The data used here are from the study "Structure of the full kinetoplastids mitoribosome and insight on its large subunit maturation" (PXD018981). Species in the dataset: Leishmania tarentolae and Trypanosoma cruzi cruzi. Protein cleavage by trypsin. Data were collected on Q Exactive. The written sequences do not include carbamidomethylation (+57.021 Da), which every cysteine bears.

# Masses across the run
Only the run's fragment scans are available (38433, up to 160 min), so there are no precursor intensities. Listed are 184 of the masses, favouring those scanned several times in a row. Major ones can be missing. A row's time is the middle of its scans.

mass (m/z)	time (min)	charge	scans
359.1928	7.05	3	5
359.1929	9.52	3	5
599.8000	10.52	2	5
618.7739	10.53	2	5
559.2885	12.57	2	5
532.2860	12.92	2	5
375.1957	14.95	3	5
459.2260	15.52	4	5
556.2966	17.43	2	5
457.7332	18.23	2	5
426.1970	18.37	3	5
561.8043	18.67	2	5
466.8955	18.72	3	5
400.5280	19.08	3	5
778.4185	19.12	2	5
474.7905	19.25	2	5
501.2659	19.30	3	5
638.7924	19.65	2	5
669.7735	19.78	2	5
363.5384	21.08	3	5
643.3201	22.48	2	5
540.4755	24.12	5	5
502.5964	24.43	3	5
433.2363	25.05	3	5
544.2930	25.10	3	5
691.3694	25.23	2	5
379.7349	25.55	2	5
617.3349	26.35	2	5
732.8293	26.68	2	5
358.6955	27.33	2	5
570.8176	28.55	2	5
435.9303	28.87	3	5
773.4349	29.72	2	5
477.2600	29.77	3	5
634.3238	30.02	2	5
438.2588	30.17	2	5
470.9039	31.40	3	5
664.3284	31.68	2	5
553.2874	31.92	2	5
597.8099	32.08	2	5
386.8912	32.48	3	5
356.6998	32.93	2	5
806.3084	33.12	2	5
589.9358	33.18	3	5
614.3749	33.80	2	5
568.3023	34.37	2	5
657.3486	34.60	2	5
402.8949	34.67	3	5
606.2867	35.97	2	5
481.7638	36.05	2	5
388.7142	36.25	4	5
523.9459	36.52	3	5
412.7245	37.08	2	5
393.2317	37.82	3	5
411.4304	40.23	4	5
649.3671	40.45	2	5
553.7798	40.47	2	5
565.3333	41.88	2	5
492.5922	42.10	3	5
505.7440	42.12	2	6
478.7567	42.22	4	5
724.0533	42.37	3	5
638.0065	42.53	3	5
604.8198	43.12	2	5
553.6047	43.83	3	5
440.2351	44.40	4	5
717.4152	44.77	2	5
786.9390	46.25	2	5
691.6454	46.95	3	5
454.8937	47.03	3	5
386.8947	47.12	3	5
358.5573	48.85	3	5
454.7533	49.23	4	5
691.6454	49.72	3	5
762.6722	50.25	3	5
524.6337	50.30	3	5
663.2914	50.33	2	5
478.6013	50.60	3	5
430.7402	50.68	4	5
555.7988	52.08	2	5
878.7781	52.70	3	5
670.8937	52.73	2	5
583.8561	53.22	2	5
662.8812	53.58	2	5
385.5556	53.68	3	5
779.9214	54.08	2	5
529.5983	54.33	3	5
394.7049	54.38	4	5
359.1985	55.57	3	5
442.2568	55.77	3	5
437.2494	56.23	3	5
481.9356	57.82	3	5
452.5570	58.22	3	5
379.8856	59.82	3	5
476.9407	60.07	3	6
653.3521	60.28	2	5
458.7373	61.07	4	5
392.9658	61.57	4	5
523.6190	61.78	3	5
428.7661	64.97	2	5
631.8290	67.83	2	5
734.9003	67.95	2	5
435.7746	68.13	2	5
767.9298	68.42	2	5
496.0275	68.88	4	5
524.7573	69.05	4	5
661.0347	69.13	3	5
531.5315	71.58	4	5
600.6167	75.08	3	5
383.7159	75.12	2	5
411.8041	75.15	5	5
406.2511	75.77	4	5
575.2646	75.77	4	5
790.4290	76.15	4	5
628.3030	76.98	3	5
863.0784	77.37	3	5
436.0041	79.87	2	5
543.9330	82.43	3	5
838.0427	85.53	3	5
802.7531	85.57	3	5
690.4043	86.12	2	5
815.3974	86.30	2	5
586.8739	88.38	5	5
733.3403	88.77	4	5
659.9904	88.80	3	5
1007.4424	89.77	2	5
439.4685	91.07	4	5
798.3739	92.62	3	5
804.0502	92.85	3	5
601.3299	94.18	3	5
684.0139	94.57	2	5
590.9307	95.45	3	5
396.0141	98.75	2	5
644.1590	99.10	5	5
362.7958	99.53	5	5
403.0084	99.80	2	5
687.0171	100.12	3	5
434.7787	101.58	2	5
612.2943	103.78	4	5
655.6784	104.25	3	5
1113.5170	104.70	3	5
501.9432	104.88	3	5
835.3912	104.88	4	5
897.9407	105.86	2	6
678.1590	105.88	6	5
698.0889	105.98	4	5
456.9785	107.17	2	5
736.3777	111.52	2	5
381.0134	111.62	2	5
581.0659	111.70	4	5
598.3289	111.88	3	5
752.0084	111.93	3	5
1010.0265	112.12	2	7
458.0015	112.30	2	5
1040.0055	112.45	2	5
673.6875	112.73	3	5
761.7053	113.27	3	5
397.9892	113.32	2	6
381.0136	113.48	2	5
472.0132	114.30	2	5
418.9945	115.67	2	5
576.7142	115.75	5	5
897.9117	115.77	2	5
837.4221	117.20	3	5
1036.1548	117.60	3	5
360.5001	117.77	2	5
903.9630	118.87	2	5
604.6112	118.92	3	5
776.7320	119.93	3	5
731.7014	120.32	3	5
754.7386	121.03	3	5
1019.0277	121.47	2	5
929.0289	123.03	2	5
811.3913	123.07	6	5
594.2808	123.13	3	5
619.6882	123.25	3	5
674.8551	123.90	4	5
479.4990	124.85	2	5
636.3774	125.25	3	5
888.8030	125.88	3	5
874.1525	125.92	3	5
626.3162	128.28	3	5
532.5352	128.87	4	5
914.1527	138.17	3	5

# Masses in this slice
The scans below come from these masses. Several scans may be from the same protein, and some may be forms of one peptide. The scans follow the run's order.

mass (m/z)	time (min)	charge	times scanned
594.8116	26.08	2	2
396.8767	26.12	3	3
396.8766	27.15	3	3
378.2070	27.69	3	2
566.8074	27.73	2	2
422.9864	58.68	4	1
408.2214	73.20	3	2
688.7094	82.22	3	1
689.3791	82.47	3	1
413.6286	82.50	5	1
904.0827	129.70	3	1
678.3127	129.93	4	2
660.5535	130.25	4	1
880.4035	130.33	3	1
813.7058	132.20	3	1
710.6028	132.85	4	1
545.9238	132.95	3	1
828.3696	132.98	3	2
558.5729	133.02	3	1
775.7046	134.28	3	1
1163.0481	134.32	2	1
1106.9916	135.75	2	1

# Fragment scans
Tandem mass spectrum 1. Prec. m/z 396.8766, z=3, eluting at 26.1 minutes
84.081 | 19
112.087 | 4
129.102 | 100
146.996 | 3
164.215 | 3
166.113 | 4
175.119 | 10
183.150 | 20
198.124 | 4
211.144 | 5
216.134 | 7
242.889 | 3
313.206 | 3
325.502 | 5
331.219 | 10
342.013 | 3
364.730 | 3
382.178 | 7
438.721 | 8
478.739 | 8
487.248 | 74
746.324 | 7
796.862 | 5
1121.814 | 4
Candidate: SKPIGEMDRR - high, 99%
From: Uncharacterized protein (C4B63_34g1250c, A0A2V2VCY1, Trypanosoma cruzi)
Labelled peaks: 84.081 -> imm(K-NH3), 112.087 -> imm(R-NH3), 166.113 -> y2++, 175.119 -> y1+, 183.150 -> internal PI-CO, 198.124 -> b2-H2O+, 211.144 -> internal PI, 216.134 -> b2+, 331.219 -> y2+, 382.178 -> y6++, 438.721 -> y7++, 487.248 -> y8++, 746.324 -> y6-NH3+

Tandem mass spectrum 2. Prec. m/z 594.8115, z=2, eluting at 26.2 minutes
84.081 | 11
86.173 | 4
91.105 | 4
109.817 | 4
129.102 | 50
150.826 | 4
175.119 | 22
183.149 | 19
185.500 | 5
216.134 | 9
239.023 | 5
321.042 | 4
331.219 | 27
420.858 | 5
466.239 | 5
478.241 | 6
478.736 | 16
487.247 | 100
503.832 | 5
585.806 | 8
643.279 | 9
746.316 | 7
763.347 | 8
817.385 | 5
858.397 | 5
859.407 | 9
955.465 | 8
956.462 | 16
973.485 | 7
Same neutral mass as scan 1, in a different charge state and at about the same time. Recurring here: scan 1's b2+, y1+, y2+ and y8++.
Candidate: SKPIGEMDRR - fairly high, 90%
From: Uncharacterized protein (C4B63_34g1250c, A0A2V2VCY1, Trypanosoma cruzi)
Labelled peaks: 84.081 -> imm(K-NH3), 175.119 -> y1+, 216.134 -> b2+, 331.219 -> y2+, 478.241 -> y8-H2O++, 478.736 -> y8-NH3++, 487.247 -> y8++, 585.806 -> parent-H2O++, 746.316 -> y6-NH3+, 763.347 -> y6+, 858.397 -> b8+, 859.407 -> y7-NH3+, 956.462 -> y8-NH3+, 973.485 -> y8+

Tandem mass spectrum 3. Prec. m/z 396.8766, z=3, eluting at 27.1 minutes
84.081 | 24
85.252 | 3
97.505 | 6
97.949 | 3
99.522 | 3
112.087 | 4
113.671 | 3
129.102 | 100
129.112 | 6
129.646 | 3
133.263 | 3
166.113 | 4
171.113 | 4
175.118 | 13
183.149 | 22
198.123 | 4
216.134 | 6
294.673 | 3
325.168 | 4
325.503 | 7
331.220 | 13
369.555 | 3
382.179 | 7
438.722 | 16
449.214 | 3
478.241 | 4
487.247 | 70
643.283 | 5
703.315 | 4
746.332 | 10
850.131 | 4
The same precursor as scan 1. The peaks in common include scan 1's b2+, y1+, y2+, y2++, y6++, y7++ and y8++.
Candidate: SKPIGEMDRR - high, 99%
From: Uncharacterized protein (C4B63_34g1250c, A0A2V2VCY1, Trypanosoma cruzi)
Labelled peaks: 84.081 -> imm(K-NH3), 112.087 -> imm(R-NH3), 129.112 -> imm(R), 166.113 -> y2++, 171.113 -> internal IG, 175.118 -> y1+, 198.123 -> b2-H2O+, 216.134 -> b2+, 325.168 -> y8+++, 331.220 -> y2+, 382.179 -> y6++, 438.722 -> y7++, 478.241 -> y8-H2O++, 487.247 -> y8++

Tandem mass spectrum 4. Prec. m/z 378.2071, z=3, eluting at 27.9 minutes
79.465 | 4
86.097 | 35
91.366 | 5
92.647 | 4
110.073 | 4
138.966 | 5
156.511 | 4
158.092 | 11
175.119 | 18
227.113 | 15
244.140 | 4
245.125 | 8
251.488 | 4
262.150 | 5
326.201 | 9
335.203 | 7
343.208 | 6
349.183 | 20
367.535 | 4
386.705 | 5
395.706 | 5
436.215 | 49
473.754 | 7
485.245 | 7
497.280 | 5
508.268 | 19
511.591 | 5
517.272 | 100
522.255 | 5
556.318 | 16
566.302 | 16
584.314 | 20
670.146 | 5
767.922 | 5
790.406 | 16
Candidate: VSRPGSLSSSR - high, 99%
From: Uncharacterized protein (C4B63_34g1250c, A0A2V2VCY1, Trypanosoma cruzi)
Labelled peaks: 86.097 -> imm(L/I), 158.092 -> y1-NH3+, 175.119 -> y1+, 244.140 -> y2-H2O+, 245.125 -> y2-NH3+, 262.150 -> y2+, 343.208 -> b3+, 349.183 -> y3+, 386.705 -> y8-H2O++, 395.706 -> y8++, 436.215 -> y4+, 473.754 -> y9++, 497.280 -> b5+, 508.268 -> y10-H2O++, 517.272 -> y10++, 556.318 -> a6+, 566.302 -> b6-H2O+, 584.314 -> b6+, 790.406 -> y8+

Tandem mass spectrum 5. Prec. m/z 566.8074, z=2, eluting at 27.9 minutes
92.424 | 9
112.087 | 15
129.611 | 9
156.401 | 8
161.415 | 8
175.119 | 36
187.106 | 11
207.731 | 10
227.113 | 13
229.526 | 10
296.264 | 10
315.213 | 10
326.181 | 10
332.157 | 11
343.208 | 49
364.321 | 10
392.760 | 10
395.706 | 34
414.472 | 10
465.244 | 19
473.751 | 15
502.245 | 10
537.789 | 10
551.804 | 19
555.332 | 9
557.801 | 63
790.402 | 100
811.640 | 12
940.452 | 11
The same neutral mass as scan 4, at another charge and at about the same time. Recurring here: scan 4's b3+, y1+, y8+, y8++ and y9++.
Candidate: VSRPGSLSSSR - fairly high, 90%
From: Uncharacterized protein (C4B63_34g1250c, A0A2V2VCY1, Trypanosoma cruzi)
Labelled peaks: 112.087 -> imm(R-NH3), 175.119 -> y1+, 187.106 -> b2+, 315.213 -> a3+, 326.181 -> b3-NH3+, 332.157 -> y3-NH3+, 343.208 -> b3+, 395.706 -> y8++, 465.244 -> y9-NH3++, 473.751 -> y9++, 557.801 -> parent-H2O++, 790.402 -> y8+

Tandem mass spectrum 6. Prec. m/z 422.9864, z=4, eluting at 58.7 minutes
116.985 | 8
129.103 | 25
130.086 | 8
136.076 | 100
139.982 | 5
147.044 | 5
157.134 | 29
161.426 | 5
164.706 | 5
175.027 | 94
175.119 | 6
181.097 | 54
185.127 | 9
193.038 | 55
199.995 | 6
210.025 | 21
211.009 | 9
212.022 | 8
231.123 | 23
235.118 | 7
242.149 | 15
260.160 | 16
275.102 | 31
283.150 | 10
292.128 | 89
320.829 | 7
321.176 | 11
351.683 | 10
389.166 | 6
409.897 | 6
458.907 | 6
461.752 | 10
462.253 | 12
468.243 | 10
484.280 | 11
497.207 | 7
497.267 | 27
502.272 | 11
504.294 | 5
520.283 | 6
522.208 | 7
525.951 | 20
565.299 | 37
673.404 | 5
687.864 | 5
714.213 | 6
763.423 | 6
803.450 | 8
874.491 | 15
Candidate: IAIYRNQKHPFSSK - fairly high, 90%
From: Chromosome passenger complex (CPC) protein INCENP N terminal (ECC02_001288, A0A7J6YFJ7, Trypanosoma cruzi)
Labelled peaks: 129.103 -> y1-H2O+, 130.086 -> y1-NH3+, 136.076 -> imm(Y), 157.134 -> a2+, 185.127 -> b2+, 283.150 -> y5++, 321.176 -> y3+, 351.683 -> y6++, 468.243 -> y4+, 502.272 -> y12+++, 504.294 -> internal AIYR, 525.951 -> y13+++, 565.299 -> y5+

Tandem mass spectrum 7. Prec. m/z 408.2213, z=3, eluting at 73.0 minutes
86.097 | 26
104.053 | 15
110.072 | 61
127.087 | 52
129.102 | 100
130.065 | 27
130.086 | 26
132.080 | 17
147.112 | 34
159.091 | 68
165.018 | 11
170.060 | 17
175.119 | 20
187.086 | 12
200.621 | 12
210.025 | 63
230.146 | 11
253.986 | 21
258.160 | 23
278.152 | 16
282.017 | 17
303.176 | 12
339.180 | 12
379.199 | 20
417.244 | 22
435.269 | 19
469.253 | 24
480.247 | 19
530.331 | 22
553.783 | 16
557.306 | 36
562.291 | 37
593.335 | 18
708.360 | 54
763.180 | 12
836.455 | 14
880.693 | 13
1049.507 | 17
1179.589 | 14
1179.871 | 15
Candidate: VWTKDLTTMK - high, 99%
From: Chromosome passenger complex (CPC) protein INCENP N terminal (ECC02_001288, A0A7J6YFJ7, Trypanosoma cruzi)
Labelled peaks: 86.097 -> imm(L/I), 104.053 -> imm(M), 129.102 -> y1-H2O+, 130.086 -> y1-NH3+, 147.112 -> y1+, 159.091 -> imm(W), 258.160 -> a2+, 278.152 -> y2+, 379.199 -> y3+, 469.253 -> y8++, 480.247 -> y4+, 553.783 -> y9-NH3++, 562.291 -> y9++, 593.335 -> y5+, 708.360 -> y6+, 836.455 -> y7+

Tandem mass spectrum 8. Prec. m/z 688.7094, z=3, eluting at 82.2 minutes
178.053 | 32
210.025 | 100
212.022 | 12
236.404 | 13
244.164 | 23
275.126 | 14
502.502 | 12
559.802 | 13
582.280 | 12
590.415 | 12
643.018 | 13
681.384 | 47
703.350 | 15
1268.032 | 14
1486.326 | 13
Candidate: HHVLTDPPKPIQWRDPK - low, 60%
From: Chromosome passenger complex (CPC) protein INCENP N terminal (ECC02_001288, A0A7J6YFJ7, Trypanosoma cruzi), if the peptide is right
Labelled peaks: 244.164 -> y2+, 275.126 -> b2+, 643.018 -> y16+++, 681.384 -> y11++, 703.350 -> b6+

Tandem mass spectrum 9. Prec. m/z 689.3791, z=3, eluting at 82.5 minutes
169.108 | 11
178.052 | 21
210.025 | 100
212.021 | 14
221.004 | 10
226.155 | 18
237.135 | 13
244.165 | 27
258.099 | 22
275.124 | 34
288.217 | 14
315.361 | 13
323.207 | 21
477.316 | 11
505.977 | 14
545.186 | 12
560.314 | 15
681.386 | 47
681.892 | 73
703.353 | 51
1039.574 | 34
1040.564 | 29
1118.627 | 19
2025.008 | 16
Candidate: HHVLTDPPKPIQWRDPK as its M+2 isotope - fairly high, 90%
From: Chromosome passenger complex (CPC) protein INCENP N terminal (ECC02_001288, A0A7J6YFJ7, Trypanosoma cruzi)
Labelled peaks: 226.155 -> y2-H2O+, 244.165 -> y2+, 275.124 -> b2+, 323.207 -> internal PPK, 681.386 -> y11++, 681.892 -> y11++ isotope, 703.353 -> b6+, 1039.574 -> y8+

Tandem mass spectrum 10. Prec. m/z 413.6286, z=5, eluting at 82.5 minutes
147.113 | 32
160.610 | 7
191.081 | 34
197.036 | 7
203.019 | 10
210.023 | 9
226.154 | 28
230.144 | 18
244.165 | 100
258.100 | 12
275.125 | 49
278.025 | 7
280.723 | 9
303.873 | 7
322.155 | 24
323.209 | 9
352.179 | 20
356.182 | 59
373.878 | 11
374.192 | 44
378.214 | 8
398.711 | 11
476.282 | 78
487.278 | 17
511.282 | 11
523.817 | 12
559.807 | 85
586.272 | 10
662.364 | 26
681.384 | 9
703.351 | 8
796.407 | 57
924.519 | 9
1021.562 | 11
Candidate: HHVLTDPPKPIQWRDPK - fairly high, 90%
From: Chromosome passenger complex (CPC) protein INCENP N terminal (ECC02_001288, A0A7J6YFJ7, Trypanosoma cruzi)
Labelled peaks: 147.113 -> y1+, 226.154 -> y2-H2O+, 244.165 -> y2+, 275.125 -> b2+, 323.209 -> internal PPK, 352.179 -> b6++, 356.182 -> b3-H2O+, 374.192 -> b3+, 487.278 -> b4+, 511.282 -> y8-H2O++, 586.272 -> internal QWRD, 681.384 -> y11++, 703.351 -> b6+, 796.407 -> internal PIQWRD, 1021.562 -> y8-H2O+

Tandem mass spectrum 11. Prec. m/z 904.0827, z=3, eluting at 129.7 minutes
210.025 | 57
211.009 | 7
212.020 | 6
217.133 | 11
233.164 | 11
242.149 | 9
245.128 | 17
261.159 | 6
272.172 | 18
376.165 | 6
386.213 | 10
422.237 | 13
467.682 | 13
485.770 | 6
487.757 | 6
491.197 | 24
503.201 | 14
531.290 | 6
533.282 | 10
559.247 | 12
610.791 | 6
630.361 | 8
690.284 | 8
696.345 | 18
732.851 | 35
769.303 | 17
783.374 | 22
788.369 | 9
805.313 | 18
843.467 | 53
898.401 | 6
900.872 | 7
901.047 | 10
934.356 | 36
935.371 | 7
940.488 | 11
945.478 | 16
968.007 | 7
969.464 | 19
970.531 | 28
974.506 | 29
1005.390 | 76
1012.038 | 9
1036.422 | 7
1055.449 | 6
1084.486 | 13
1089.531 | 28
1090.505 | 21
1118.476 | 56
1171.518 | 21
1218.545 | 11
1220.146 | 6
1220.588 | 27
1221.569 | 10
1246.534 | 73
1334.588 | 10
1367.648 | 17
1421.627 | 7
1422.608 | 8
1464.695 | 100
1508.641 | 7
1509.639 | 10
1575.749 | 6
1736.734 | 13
Candidate: ARSEDMDEALQPFMDMPQSLKDR - high, 99%
From: Chromosome passenger complex (CPC) protein INCENP N terminal (ECC02_001288, A0A7J6YFJ7, Trypanosoma cruzi)
Labelled peaks: 217.133 -> internal PF-CO, 242.149 -> internal LQ, 245.128 -> internal PF, 422.237 -> y7++, 467.682 -> b8++, 487.757 -> y8++, 491.197 -> internal PFMD, 503.201 -> b9++, 559.247 -> b5+, 610.791 -> y10++, 690.284 -> b6+, 732.851 -> y12++, 788.369 -> y13-NH3++, 805.313 -> b7+, 843.467 -> y7+, 898.401 -> parent-NH3+++, 934.356 -> b8+, 974.506 -> y8+, 1005.390 -> b9+, 1089.531 -> y9+, 1118.476 -> b10+, 1218.545 -> a11+, 1246.534 -> b11+, 1367.648 -> y11+, 1464.695 -> y12+, 1736.734 -> b15+
Probably co-isolated: STHVDDNPSTFSSYSDWSYFNPR, charge 3, m/z 903.72; its peaks: 272.172 -> y2+, 386.213 -> y3+, 533.282 -> y4+, 696.345 -> y5+, 783.374 -> y6+, 1084.486 -> y8+, 1171.518 -> y9+, 1508.641 -> y12+

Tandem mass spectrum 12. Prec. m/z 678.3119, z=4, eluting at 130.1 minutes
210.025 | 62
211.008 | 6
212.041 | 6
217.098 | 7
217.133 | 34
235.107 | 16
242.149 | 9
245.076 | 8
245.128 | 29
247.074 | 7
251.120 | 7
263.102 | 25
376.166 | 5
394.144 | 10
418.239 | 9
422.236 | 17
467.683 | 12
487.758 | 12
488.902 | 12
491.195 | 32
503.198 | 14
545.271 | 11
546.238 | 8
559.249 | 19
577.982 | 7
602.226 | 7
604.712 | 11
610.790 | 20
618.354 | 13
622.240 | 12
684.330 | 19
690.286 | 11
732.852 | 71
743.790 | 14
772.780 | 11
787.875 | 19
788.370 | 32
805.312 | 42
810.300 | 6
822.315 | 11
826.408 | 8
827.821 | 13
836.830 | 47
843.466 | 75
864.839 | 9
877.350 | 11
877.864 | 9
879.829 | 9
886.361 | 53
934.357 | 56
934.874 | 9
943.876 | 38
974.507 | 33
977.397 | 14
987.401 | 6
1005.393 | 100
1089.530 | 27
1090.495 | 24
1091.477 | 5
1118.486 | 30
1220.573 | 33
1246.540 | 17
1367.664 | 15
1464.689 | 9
Same neutral mass as scan 11, in a different charge state and at about the same time. Recurring here: scan 11's y7+, y7++, y8+, y8++, y9+, y10++, y12+ and y12++.
Candidate: ARSEDMDEALQPFMDMPQSLKDR - high, 99%
From: Chromosome passenger complex (CPC) protein INCENP N terminal (ECC02_001288, A0A7J6YFJ7, Trypanosoma cruzi)
Labelled peaks: 217.133 -> internal PF-CO, 242.149 -> internal LQ, 245.076 -> internal ED, 245.128 -> internal PF, 247.074 -> internal DM, 376.166 -> internal PFM, 394.144 -> internal FMD, 418.239 -> y3+, 422.236 -> y7++, 467.683 -> b8++, 487.758 -> y8++, 488.902 -> y12+++, 491.195 -> internal PFMD, 503.198 -> b9++, 545.271 -> y9++, 559.249 -> b5+, 610.790 -> y10++, 618.354 -> y5+, 684.330 -> y11++, 690.286 -> b6+, 732.852 -> y12++, 787.875 -> y13-H2O++, 788.370 -> y13-NH3++, 805.312 -> b7+, 843.466 -> y7+, 934.357 -> b8+, 974.507 -> y8+, 977.397 -> a9+, 1005.393 -> b9+, 1089.530 -> y9+, 1118.486 -> b10+, 1220.573 -> y10+, 1246.540 -> b11+, 1464.689 -> y12+

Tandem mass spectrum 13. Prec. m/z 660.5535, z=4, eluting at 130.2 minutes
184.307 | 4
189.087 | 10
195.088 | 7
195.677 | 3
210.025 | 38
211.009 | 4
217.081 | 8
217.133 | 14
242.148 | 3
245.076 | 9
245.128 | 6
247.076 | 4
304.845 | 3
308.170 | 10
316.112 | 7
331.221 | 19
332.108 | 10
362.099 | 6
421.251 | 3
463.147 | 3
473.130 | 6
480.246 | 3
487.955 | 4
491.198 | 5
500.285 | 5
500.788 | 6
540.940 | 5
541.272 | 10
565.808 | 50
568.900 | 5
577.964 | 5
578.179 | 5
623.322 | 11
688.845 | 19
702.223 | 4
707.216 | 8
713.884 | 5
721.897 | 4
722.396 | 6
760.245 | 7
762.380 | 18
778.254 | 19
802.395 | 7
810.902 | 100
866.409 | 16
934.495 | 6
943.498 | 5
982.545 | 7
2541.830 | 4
Candidate: SEDMDEALQPFMDMPQSLKDRR - high, 99%
From: Chromosome passenger complex (CPC) protein INCENP N terminal (ECC02_001288, A0A7J6YFJ7, Trypanosoma cruzi)
Labelled peaks: 189.087 -> a2+, 217.081 -> b2+, 217.133 -> internal PF-CO, 242.148 -> internal LQ, 245.076 -> internal ED, 245.128 -> internal PF, 247.076 -> internal DM, 316.112 -> internal DEA, 331.221 -> y2+, 332.108 -> b3+, 362.099 -> internal DMD, 463.147 -> b4+, 491.198 -> internal PFMD, 500.285 -> y8++, 500.788 -> y8++ isotope, 540.940 -> y13+++, 541.272 -> y13+++ isotope, 565.808 -> y9++, 578.179 -> b5+, 623.322 -> y10++, 688.845 -> y11++, 707.216 -> b6+, 760.245 -> b7-H2O+, 762.380 -> y12++, 778.254 -> b7+, 802.395 -> y13-NH3++, 810.902 -> y13++, 866.409 -> y14-NH3++, 982.545 -> y8-NH3+

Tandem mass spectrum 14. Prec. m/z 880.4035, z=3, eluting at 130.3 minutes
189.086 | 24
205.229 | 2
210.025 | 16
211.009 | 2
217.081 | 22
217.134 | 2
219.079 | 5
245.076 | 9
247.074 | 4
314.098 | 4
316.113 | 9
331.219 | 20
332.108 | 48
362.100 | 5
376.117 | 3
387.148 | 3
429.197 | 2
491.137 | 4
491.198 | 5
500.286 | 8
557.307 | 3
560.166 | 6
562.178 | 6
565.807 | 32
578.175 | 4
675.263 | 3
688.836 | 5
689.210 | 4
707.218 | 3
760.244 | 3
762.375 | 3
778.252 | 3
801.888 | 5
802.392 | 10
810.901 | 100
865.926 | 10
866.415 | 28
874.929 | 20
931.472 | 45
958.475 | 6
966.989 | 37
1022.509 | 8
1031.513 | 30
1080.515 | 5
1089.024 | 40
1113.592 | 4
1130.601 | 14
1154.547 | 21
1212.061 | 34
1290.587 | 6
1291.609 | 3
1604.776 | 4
Same neutral mass as scan 13, in a different charge state and at about the same time. Shared peaks include that scan's b6+, b7+, y2+, y8++, y9++, y11++, y12++ and y13++.
Candidate: SEDMDEALQPFMDMPQSLKDRR - high, 99%
From: Chromosome passenger complex (CPC) protein INCENP N terminal (ECC02_001288, A0A7J6YFJ7, Trypanosoma cruzi)
Labelled peaks: 189.086 -> a2+, 217.081 -> b2+, 219.079 -> internal DM-CO, 245.076 -> internal ED, 247.074 -> internal DM, 314.098 -> b3-H2O+, 316.113 -> internal DEA, 331.219 -> y2+, 332.108 -> b3+, 362.100 -> internal DMD, 376.117 -> internal EDM, 429.197 -> internal DEAL, 491.198 -> internal PFMD, 500.286 -> y8++, 560.166 -> b5-H2O+, 565.807 -> y9++, 578.175 -> b5+, 688.836 -> y11++, 689.210 -> b6-H2O+, 707.218 -> b6+, 760.244 -> b7-H2O+, 762.375 -> y12++, 778.252 -> b7+, 801.888 -> y13-H2O++, 802.392 -> y13-NH3++, 810.901 -> y13++, 865.926 -> y14-H2O++, 866.415 -> y14-NH3++, 874.929 -> y14++, 931.472 -> y15++, 958.475 -> y16-NH3++, 966.989 -> y16++, 1022.509 -> y17-H2O++, 1031.513 -> y17++, 1080.515 -> y18-NH3++, 1089.024 -> y18++, 1130.601 -> y9+, 1154.547 -> y19++, 1212.061 -> y20++

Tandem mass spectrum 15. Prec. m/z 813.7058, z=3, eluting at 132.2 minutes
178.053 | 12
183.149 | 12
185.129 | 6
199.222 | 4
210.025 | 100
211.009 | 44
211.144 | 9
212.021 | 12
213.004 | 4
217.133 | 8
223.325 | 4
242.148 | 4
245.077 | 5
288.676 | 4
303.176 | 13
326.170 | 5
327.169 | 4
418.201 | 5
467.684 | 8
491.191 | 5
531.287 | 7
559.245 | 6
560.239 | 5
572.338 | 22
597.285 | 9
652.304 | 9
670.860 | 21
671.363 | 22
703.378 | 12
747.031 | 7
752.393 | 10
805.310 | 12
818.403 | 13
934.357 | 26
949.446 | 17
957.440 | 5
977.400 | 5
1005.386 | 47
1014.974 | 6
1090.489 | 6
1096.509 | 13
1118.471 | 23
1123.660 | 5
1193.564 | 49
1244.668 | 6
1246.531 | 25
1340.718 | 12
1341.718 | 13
Relative to scan 12, the neutral mass is about 271.12 Da lighter. Shared peaks include scan 12's b5+, b7+, b8+, b8++, b9+, b10+ and b11+. Shifted by that mass: that scan's y7+ to 572.338 (y5+ here), y8+ to 703.378 (y6+ here), y9+ to 818.403 (y7+ here), y10+ to 949.446 (y8+ here), y12+ to 1193.564 (y10+ here).
Candidate: ARSEDMDEALQPFMDMPQSLK - high, 99%
From: Chromosome passenger complex (CPC) protein INCENP N terminal (ECC02_001288, A0A7J6YFJ7, Trypanosoma cruzi)
Labelled peaks: 185.129 -> internal AL, 242.148 -> internal LQ, 245.077 -> internal ED, 467.684 -> b8++, 491.191 -> internal PFMD, 559.245 -> b5+, 572.338 -> y5+, 597.285 -> y10++, 652.304 -> y11-H2O++, 703.378 -> y6+, 805.310 -> b7+, 818.403 -> y7+, 934.357 -> b8+, 949.446 -> y8+, 977.400 -> a9+, 1005.386 -> b9+, 1096.509 -> y9+, 1118.471 -> b10+, 1193.564 -> y10+, 1246.531 -> b11+

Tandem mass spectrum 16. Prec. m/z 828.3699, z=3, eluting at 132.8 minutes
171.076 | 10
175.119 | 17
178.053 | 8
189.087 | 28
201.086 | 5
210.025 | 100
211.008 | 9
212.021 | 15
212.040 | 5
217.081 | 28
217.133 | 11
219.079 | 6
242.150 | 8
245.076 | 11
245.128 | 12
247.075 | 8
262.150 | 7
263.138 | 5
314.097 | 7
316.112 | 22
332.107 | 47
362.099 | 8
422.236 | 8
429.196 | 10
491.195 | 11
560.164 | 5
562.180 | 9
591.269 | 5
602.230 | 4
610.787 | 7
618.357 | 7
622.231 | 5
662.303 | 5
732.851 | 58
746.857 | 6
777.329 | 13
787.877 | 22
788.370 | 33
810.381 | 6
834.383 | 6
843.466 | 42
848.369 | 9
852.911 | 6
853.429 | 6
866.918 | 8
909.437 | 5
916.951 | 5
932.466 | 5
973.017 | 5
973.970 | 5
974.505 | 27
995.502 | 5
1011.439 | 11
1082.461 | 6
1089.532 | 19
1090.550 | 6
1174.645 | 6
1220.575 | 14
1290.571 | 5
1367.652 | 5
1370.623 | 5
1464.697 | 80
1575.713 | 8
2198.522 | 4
Against scan 13, this peptide measures about 156.10 Da lighter. Recurring here: that scan's b2+ and b3+. Moved by the same mass, divided by the ion's charge: scan 13's y2+ to 175.119 (y1+ here), y8++ to 422.236 (y7++ here), y11++ to 610.787 (y10++ here), y13++ to 732.851 (y12++ here).
Candidate: SEDMDEALQPFMDMPQSLKDR - high, 99%
From: Chromosome passenger complex (CPC) protein INCENP N terminal (ECC02_001288, A0A7J6YFJ7, Trypanosoma cruzi)
Labelled peaks: 175.119 -> y1+, 189.087 -> a2+, 201.086 -> internal EA, 217.081 -> b2+, 217.133 -> internal PF-CO, 219.079 -> internal DM-CO, 242.150 -> internal LQ, 245.076 -> internal ED, 245.128 -> internal PF, 247.075 -> internal DM, 314.097 -> b3-H2O+, 316.112 -> internal DEA, 332.107 -> b3+, 362.099 -> internal DMD, 422.236 -> y7++, 429.196 -> internal DEAL, 491.195 -> internal PFMD, 560.164 -> b5-H2O+, 610.787 -> y10++, 618.357 -> y5+, 622.231 -> internal PFMDM, 732.851 -> y12++, 787.877 -> y13-H2O++, 788.370 -> y13-NH3++, 843.466 -> y7+, 853.429 -> y14++, 974.505 -> y8+, 1089.532 -> y9+, 1220.575 -> y10+, 1367.652 -> y11+, 1464.697 -> y12+, 1575.713 -> y13-NH3+

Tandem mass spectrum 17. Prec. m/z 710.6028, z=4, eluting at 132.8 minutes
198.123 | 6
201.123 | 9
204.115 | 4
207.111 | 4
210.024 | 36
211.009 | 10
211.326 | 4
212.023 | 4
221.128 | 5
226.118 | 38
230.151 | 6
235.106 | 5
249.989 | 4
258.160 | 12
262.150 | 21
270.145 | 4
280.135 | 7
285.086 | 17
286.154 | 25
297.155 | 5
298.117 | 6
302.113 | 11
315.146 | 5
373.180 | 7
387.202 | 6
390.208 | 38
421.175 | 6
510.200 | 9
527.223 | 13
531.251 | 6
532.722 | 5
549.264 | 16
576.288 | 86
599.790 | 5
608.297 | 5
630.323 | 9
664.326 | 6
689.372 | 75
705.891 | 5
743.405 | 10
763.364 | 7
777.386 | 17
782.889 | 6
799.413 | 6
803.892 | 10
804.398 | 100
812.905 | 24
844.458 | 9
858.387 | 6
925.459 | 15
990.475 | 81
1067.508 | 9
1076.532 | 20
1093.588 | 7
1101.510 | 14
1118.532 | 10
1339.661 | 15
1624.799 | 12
Candidate: VWTKDLTTMKSFDAPQWDLWQSR - high, 99%
From: Chromosome passenger complex (CPC) protein INCENP N terminal (ECC02_001288, A0A7J6YFJ7, Trypanosoma cruzi)
Labelled peaks: 198.123 -> internal PQ-CO, 207.111 -> internal SF-CO, 226.118 -> internal PQ, 230.151 -> internal TK, 235.106 -> internal SF, 258.160 -> a2+, 262.150 -> y2+, 280.135 -> y4-NH3++, 286.154 -> b2+, 297.155 -> internal APQ, 302.113 -> internal WD, 315.146 -> internal QW, 373.180 -> y3-NH3+, 387.202 -> b3+, 390.208 -> y3+, 527.223 -> internal PQWD, 531.251 -> internal WTKD, 576.288 -> y4+, 599.790 -> y9-NH3++, 608.297 -> y9++, 630.323 -> b5+, 689.372 -> y5+, 743.405 -> b6+, 777.386 -> b13++, 803.892 -> b14-H2O++, 804.398 -> y6+, 812.905 -> b14++, 844.458 -> b7+, 925.459 -> b16++, 990.475 -> y7+, 1067.508 -> b18-NH3++, 1076.532 -> b9+, 1101.510 -> y8-NH3+, 1118.532 -> y8+, 1624.799 -> b14+

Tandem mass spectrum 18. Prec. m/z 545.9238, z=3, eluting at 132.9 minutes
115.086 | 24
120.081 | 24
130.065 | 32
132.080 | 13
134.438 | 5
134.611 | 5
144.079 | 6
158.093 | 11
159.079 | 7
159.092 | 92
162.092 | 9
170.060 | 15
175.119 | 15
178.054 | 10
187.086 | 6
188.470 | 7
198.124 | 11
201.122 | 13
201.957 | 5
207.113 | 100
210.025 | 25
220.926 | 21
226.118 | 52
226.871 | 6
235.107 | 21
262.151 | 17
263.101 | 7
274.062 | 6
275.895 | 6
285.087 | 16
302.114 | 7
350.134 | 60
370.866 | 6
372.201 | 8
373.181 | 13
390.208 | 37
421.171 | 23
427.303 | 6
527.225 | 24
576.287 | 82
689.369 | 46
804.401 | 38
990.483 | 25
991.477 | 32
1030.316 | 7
Compared with scan 17, the neutral mass is about 1203.63 Da lighter. The peaks in common include that scan's y2+, y3+, y4+, y5+, y6+ and y7+. Moved by the same mass: that scan's b14+ to 421.171 (b4+ here).
Candidate: SFDAPQWDLWQSR - high, 99%
From: Chromosome passenger complex (CPC) protein INCENP N terminal (ECC02_001288, A0A7J6YFJ7, Trypanosoma cruzi)
Labelled peaks: 120.081 -> imm(F), 158.093 -> y1-NH3+, 159.092 -> imm(W), 175.119 -> y1+, 198.124 -> internal PQ-CO, 207.113 -> a2+, 226.118 -> internal PQ, 235.107 -> b2+, 262.151 -> y2+, 263.101 -> internal FD, 302.114 -> internal WD, 350.134 -> b3+, 372.201 -> y3-H2O+, 373.181 -> y3-NH3+, 390.208 -> y3+, 421.171 -> b4+, 527.225 -> internal PQWD, 576.287 -> y4+, 689.369 -> y5+, 804.401 -> y6+, 990.483 -> y7+

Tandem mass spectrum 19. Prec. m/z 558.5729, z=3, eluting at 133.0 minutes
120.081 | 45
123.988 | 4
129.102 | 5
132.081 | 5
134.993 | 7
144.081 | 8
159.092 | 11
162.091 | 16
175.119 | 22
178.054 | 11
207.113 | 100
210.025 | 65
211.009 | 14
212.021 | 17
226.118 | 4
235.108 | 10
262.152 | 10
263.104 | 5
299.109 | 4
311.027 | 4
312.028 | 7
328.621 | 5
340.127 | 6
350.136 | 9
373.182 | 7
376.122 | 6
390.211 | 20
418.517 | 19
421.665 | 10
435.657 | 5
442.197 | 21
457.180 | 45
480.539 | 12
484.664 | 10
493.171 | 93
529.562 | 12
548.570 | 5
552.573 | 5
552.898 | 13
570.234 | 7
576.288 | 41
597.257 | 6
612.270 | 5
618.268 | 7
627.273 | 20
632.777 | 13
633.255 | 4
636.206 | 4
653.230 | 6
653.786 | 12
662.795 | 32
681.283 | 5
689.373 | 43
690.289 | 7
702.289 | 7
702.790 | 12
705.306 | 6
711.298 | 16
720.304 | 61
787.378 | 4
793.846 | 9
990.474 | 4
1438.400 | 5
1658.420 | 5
Compared with scan 18, the neutral mass is about 37.95 Da heavier. The peaks in common include that scan's b2+, b3+, y1+, y2+, y3+, y4+ and y5+.
Candidate: SFDAPQWDLWQSR with a calcium ion in place of two protons (+37.947 Da); the site is not settled - fairly high, 90%
From: Chromosome passenger complex (CPC) protein INCENP N terminal (ECC02_001288, A0A7J6YFJ7, Trypanosoma cruzi)
Labelled peaks: 120.081 -> imm(F), 159.092 -> imm(W), 175.119 -> y1+, 207.113 -> a2+, 226.118 -> internal PQ, 235.108 -> b2+, 262.152 -> y2+, 263.104 -> internal FD, 350.136 -> b3+, 373.182 -> y3-NH3+, 390.211 -> y3+, 442.197 -> y10+++, 480.539 -> y11+++, 529.562 -> y12+++, 552.573 -> parent-H2O+++, 552.898 -> parent-NH3+++, 570.234 -> y8-NH3++, 576.288 -> y4+, 618.268 -> y9-H2O++, 627.273 -> y9++, 653.786 -> y10-H2O++, 662.795 -> y10++, 689.373 -> y5+, 711.298 -> y11-H2O++, 720.304 -> y11++, 793.846 -> y12++

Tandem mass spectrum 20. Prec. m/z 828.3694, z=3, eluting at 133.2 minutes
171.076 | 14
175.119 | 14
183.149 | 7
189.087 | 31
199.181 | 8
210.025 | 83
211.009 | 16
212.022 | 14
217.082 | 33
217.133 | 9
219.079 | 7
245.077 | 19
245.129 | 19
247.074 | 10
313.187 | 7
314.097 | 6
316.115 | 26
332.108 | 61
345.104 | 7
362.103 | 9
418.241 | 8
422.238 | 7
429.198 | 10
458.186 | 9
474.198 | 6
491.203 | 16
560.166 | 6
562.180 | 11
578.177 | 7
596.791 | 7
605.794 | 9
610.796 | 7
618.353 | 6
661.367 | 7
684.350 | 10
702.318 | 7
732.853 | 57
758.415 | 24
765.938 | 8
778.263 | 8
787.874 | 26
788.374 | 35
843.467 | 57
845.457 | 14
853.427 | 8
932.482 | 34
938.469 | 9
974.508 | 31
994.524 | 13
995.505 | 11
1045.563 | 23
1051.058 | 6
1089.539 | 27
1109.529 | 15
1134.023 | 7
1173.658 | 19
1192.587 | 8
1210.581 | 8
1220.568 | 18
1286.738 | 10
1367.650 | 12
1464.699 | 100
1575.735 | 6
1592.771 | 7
The same precursor as scan 16 and at about the same time. Shared peaks include that scan's y8+, y9+, y10+, y10++, y11+, y12+, y12++ and y14++.
Candidate: SEDMDEALQPFMDMPQSLKDR - high, 99%
From: Chromosome passenger complex (CPC) protein INCENP N terminal (ECC02_001288, A0A7J6YFJ7, Trypanosoma cruzi)
Labelled peaks: 175.119 -> y1+, 189.087 -> a2+, 217.082 -> b2+, 217.133 -> internal PF-CO, 219.079 -> internal DM-CO, 245.077 -> internal ED, 245.129 -> internal PF, 247.074 -> internal DM, 313.187 -> internal ALQ, 314.097 -> b3-H2O+, 316.115 -> internal DEA, 332.108 -> b3+, 362.103 -> internal DMD, 418.241 -> y3+, 422.238 -> y7++, 429.198 -> internal DEAL, 560.166 -> b5-H2O+, 578.177 -> b5+, 610.796 -> y10++, 618.353 -> y5+, 732.853 -> y12++, 778.263 -> b7+, 787.874 -> y13-H2O++, 788.374 -> y13-NH3++, 843.467 -> y7+, 853.427 -> y14++, 974.508 -> y8+, 1089.539 -> y9+, 1134.023 -> y19++, 1220.568 -> y10+, 1367.650 -> y11+, 1464.699 -> y12+, 1575.735 -> y13-NH3+, 1592.771 -> y13+

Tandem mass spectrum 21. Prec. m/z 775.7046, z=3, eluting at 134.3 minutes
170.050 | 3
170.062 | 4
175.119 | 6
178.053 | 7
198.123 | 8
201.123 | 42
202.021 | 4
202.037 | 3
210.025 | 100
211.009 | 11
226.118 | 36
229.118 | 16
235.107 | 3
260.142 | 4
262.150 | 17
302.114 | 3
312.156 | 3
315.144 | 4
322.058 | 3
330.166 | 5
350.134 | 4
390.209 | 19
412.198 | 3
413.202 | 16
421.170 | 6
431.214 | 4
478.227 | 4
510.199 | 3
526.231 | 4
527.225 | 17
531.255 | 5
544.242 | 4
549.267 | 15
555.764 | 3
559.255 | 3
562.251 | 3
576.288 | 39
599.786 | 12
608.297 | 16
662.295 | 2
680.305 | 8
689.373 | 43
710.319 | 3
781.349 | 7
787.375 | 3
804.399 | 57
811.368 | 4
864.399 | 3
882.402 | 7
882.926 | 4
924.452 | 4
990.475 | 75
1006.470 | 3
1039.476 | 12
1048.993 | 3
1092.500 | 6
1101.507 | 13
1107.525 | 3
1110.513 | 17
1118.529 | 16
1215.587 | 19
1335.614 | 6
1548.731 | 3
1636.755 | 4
Against scan 17, this peptide measures about 514.29 Da lighter. Recurring here: that scan's y2+, y3+, y4+, y5+, y6+, y7+, y8+ and y9++. Moved by the same mass, divided by the ion's charge: scan 17's b6+ to 229.118 (b2+ here), b7+ to 330.166 (b3+ here), b9+ to 562.251 (b5+ here), b14+ to 1110.513 (b10+ here), b14++ to 555.764 (b10++ here).
Candidate: DLTTMKSFDAPQWDLWQSR - high, 99%
From: Chromosome passenger complex (CPC) protein INCENP N terminal (ECC02_001288, A0A7J6YFJ7, Trypanosoma cruzi)
Labelled peaks: 175.119 -> y1+, 198.123 -> internal PQ-CO, 201.123 -> a2+, 226.118 -> internal PQ, 229.118 -> b2+, 235.107 -> internal SF, 260.142 -> internal MK, 262.150 -> y2+, 302.114 -> internal WD, 312.156 -> b3-H2O+, 315.144 -> internal QW, 330.166 -> b3+, 350.134 -> internal SFD, 390.209 -> y3+, 412.198 -> internal PQW, 413.202 -> b4-H2O+, 421.170 -> internal SFDA, 431.214 -> b4+, 478.227 -> internal KSFD, 527.225 -> internal PQWD, 544.242 -> b5-H2O+, 555.764 -> b10++, 559.255 -> y4-NH3+, 562.251 -> b5+, 576.288 -> y4+, 599.786 -> y9-NH3++, 608.297 -> y9++, 689.373 -> y5+, 787.375 -> y6-NH3+, 804.399 -> y6+, 924.452 -> b8+, 990.475 -> y7+, 1039.476 -> b9+, 1048.993 -> y17++, 1092.500 -> b10-H2O+, 1101.507 -> y8-NH3+, 1110.513 -> b10+, 1118.529 -> y8+, 1215.587 -> y9+, 1335.614 -> b12+, 1548.731 -> y12+

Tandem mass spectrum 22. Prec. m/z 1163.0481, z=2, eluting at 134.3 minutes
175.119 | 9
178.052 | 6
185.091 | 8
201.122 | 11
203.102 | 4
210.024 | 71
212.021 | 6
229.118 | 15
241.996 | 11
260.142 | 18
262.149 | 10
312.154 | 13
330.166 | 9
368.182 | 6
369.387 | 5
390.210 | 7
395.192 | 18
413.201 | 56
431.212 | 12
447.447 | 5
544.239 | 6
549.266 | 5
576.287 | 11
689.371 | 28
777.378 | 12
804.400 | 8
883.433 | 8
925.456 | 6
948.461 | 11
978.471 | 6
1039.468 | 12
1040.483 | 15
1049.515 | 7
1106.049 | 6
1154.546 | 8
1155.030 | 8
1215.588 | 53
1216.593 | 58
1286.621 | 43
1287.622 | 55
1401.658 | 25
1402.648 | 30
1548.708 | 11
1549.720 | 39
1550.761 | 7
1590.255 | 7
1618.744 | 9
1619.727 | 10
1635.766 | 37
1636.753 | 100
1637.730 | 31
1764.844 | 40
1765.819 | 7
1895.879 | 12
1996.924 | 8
The same neutral mass as scan 21, in a different charge state and at about the same time. Shared peaks include that scan's y1+, y2+, y3+, y4+, y5+, y6+, y9+ and y12+.
Candidate: DLTTMKSFDAPQWDLWQSR - high, 99%
From: Chromosome passenger complex (CPC) protein INCENP N terminal (ECC02_001288, A0A7J6YFJ7, Trypanosoma cruzi)
Labelled peaks: 175.119 -> y1+, 185.091 -> internal TT-H2O, 201.122 -> a2+, 203.102 -> internal TT, 229.118 -> b2+, 260.142 -> internal MK, 262.149 -> y2+, 312.154 -> b3-H2O+, 330.166 -> b3+, 390.210 -> y3+, 413.201 -> b4-H2O+, 431.212 -> b4+, 544.239 -> b5-H2O+, 576.287 -> y4+, 689.371 -> y5+, 777.378 -> b7+, 804.400 -> y6+, 1039.468 -> b9+, 1040.483 -> y17-NH3++, 1154.546 -> parent-NH3++, 1215.588 -> y9+, 1216.593 -> y9+ isotope, 1286.621 -> y10+, 1287.622 -> y10+ isotope, 1401.658 -> y11+, 1548.708 -> y12+, 1618.744 -> b14-H2O+, 1619.727 -> b14-NH3+, 1635.766 -> y13+, 1636.753 -> b14+

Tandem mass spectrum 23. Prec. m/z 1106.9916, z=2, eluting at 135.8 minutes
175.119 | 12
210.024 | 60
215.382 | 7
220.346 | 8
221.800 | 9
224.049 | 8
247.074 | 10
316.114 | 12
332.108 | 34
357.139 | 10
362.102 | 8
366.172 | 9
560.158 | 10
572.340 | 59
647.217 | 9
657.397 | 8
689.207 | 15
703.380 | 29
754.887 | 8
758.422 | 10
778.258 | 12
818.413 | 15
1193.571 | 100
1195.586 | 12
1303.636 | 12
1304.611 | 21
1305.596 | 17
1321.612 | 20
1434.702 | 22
Candidate: SEDMDEALQPFMDMPQSLK as its M+1 isotope - fairly high, 90%
From: Chromosome passenger complex (CPC) protein INCENP N terminal (ECC02_001288, A0A7J6YFJ7, Trypanosoma cruzi)
Labelled peaks: 247.074 -> internal DM, 316.114 -> internal DEA, 332.108 -> b3+, 362.102 -> internal DMD, 560.158 -> b5-H2O+, 572.340 -> y5+, 689.207 -> b6-H2O+, 703.380 -> y6+, 778.258 -> b7+, 818.413 -> y7+, 1193.571 -> y10+, 1303.636 -> y11-H2O+, 1304.611 -> y11-NH3+, 1321.612 -> y11+, 1434.702 -> y12+

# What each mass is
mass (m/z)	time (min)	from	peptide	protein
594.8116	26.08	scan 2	SKPIGEMDRR	Uncharacterized protein (A0A2V2VCY1)
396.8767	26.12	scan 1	SKPIGEMDRR	Uncharacterized protein (A0A2V2VCY1)
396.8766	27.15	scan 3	SKPIGEMDRR	Uncharacterized protein (A0A2V2VCY1)
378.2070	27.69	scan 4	VSRPGSLSSSR	Uncharacterized protein (A0A2V2VCY1)
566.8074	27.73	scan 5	VSRPGSLSSSR	Uncharacterized protein (A0A2V2VCY1)
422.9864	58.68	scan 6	IAIYRNQKHPFSSK	Chromosome passenger complex (CPC) protein INCENP N terminal (A0A7J6YFJ7)
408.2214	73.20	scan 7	VWTKDLTTMK	Chromosome passenger complex (CPC) protein INCENP N terminal (A0A7J6YFJ7)
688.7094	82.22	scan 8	HHVLTDPPKPIQWRDPK (uncertain)	Chromosome passenger complex (CPC) protein INCENP N terminal (A0A7J6YFJ7), if the peptide is right
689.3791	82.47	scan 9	HHVLTDPPKPIQWRDPK as its M+2 isotope	Chromosome passenger complex (CPC) protein INCENP N terminal (A0A7J6YFJ7)
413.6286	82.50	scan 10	HHVLTDPPKPIQWRDPK	Chromosome passenger complex (CPC) protein INCENP N terminal (A0A7J6YFJ7)
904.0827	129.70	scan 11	ARSEDMDEALQPFMDMPQSLKDR	Chromosome passenger complex (CPC) protein INCENP N terminal (A0A7J6YFJ7)
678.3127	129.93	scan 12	ARSEDMDEALQPFMDMPQSLKDR	Chromosome passenger complex (CPC) protein INCENP N terminal (A0A7J6YFJ7)
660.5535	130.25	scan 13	SEDMDEALQPFMDMPQSLKDRR	Chromosome passenger complex (CPC) protein INCENP N terminal (A0A7J6YFJ7)
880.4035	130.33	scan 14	SEDMDEALQPFMDMPQSLKDRR	Chromosome passenger complex (CPC) protein INCENP N terminal (A0A7J6YFJ7)
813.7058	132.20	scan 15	ARSEDMDEALQPFMDMPQSLK	Chromosome passenger complex (CPC) protein INCENP N terminal (A0A7J6YFJ7)
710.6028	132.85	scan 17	VWTKDLTTMKSFDAPQWDLWQSR	Chromosome passenger complex (CPC) protein INCENP N terminal (A0A7J6YFJ7)
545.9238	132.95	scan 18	SFDAPQWDLWQSR	Chromosome passenger complex (CPC) protein INCENP N terminal (A0A7J6YFJ7)
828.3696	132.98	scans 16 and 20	SEDMDEALQPFMDMPQSLKDR	Chromosome passenger complex (CPC) protein INCENP N terminal (A0A7J6YFJ7)
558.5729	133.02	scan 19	SFDAPQWDLWQSR with a calcium ion in place of two protons (+37.947 Da) (unlocalised)	Chromosome passenger complex (CPC) protein INCENP N terminal (A0A7J6YFJ7)
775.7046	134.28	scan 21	DLTTMKSFDAPQWDLWQSR	Chromosome passenger complex (CPC) protein INCENP N terminal (A0A7J6YFJ7)
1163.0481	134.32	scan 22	DLTTMKSFDAPQWDLWQSR	Chromosome passenger complex (CPC) protein INCENP N terminal (A0A7J6YFJ7)
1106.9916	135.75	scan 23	SEDMDEALQPFMDMPQSLK as its M+1 isotope	Chromosome passenger complex (CPC) protein INCENP N terminal (A0A7J6YFJ7)

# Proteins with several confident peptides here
- Scans 1, 2, 3, 4 and 5: 2 peptides of Uncharacterized protein (C4B63_34g1250c, A0A2V2VCY1, Trypanosoma cruzi). These scans cover residues 16-25 and 69-79 of its 107 residues.
- Scans 6, 7, 9, 10, 11, 12, 13, 14, 15, 16, 17, 18, 19, 20, 21, 22 and 23: 11 peptides of Chromosome passenger complex (CPC) protein INCENP N terminal (ECC02_001288, A0A7J6YFJ7, Trypanosoma cruzi). These scans cover residues 26-89 and 124-137 of its 603 residues. Scan 8 may belong here too.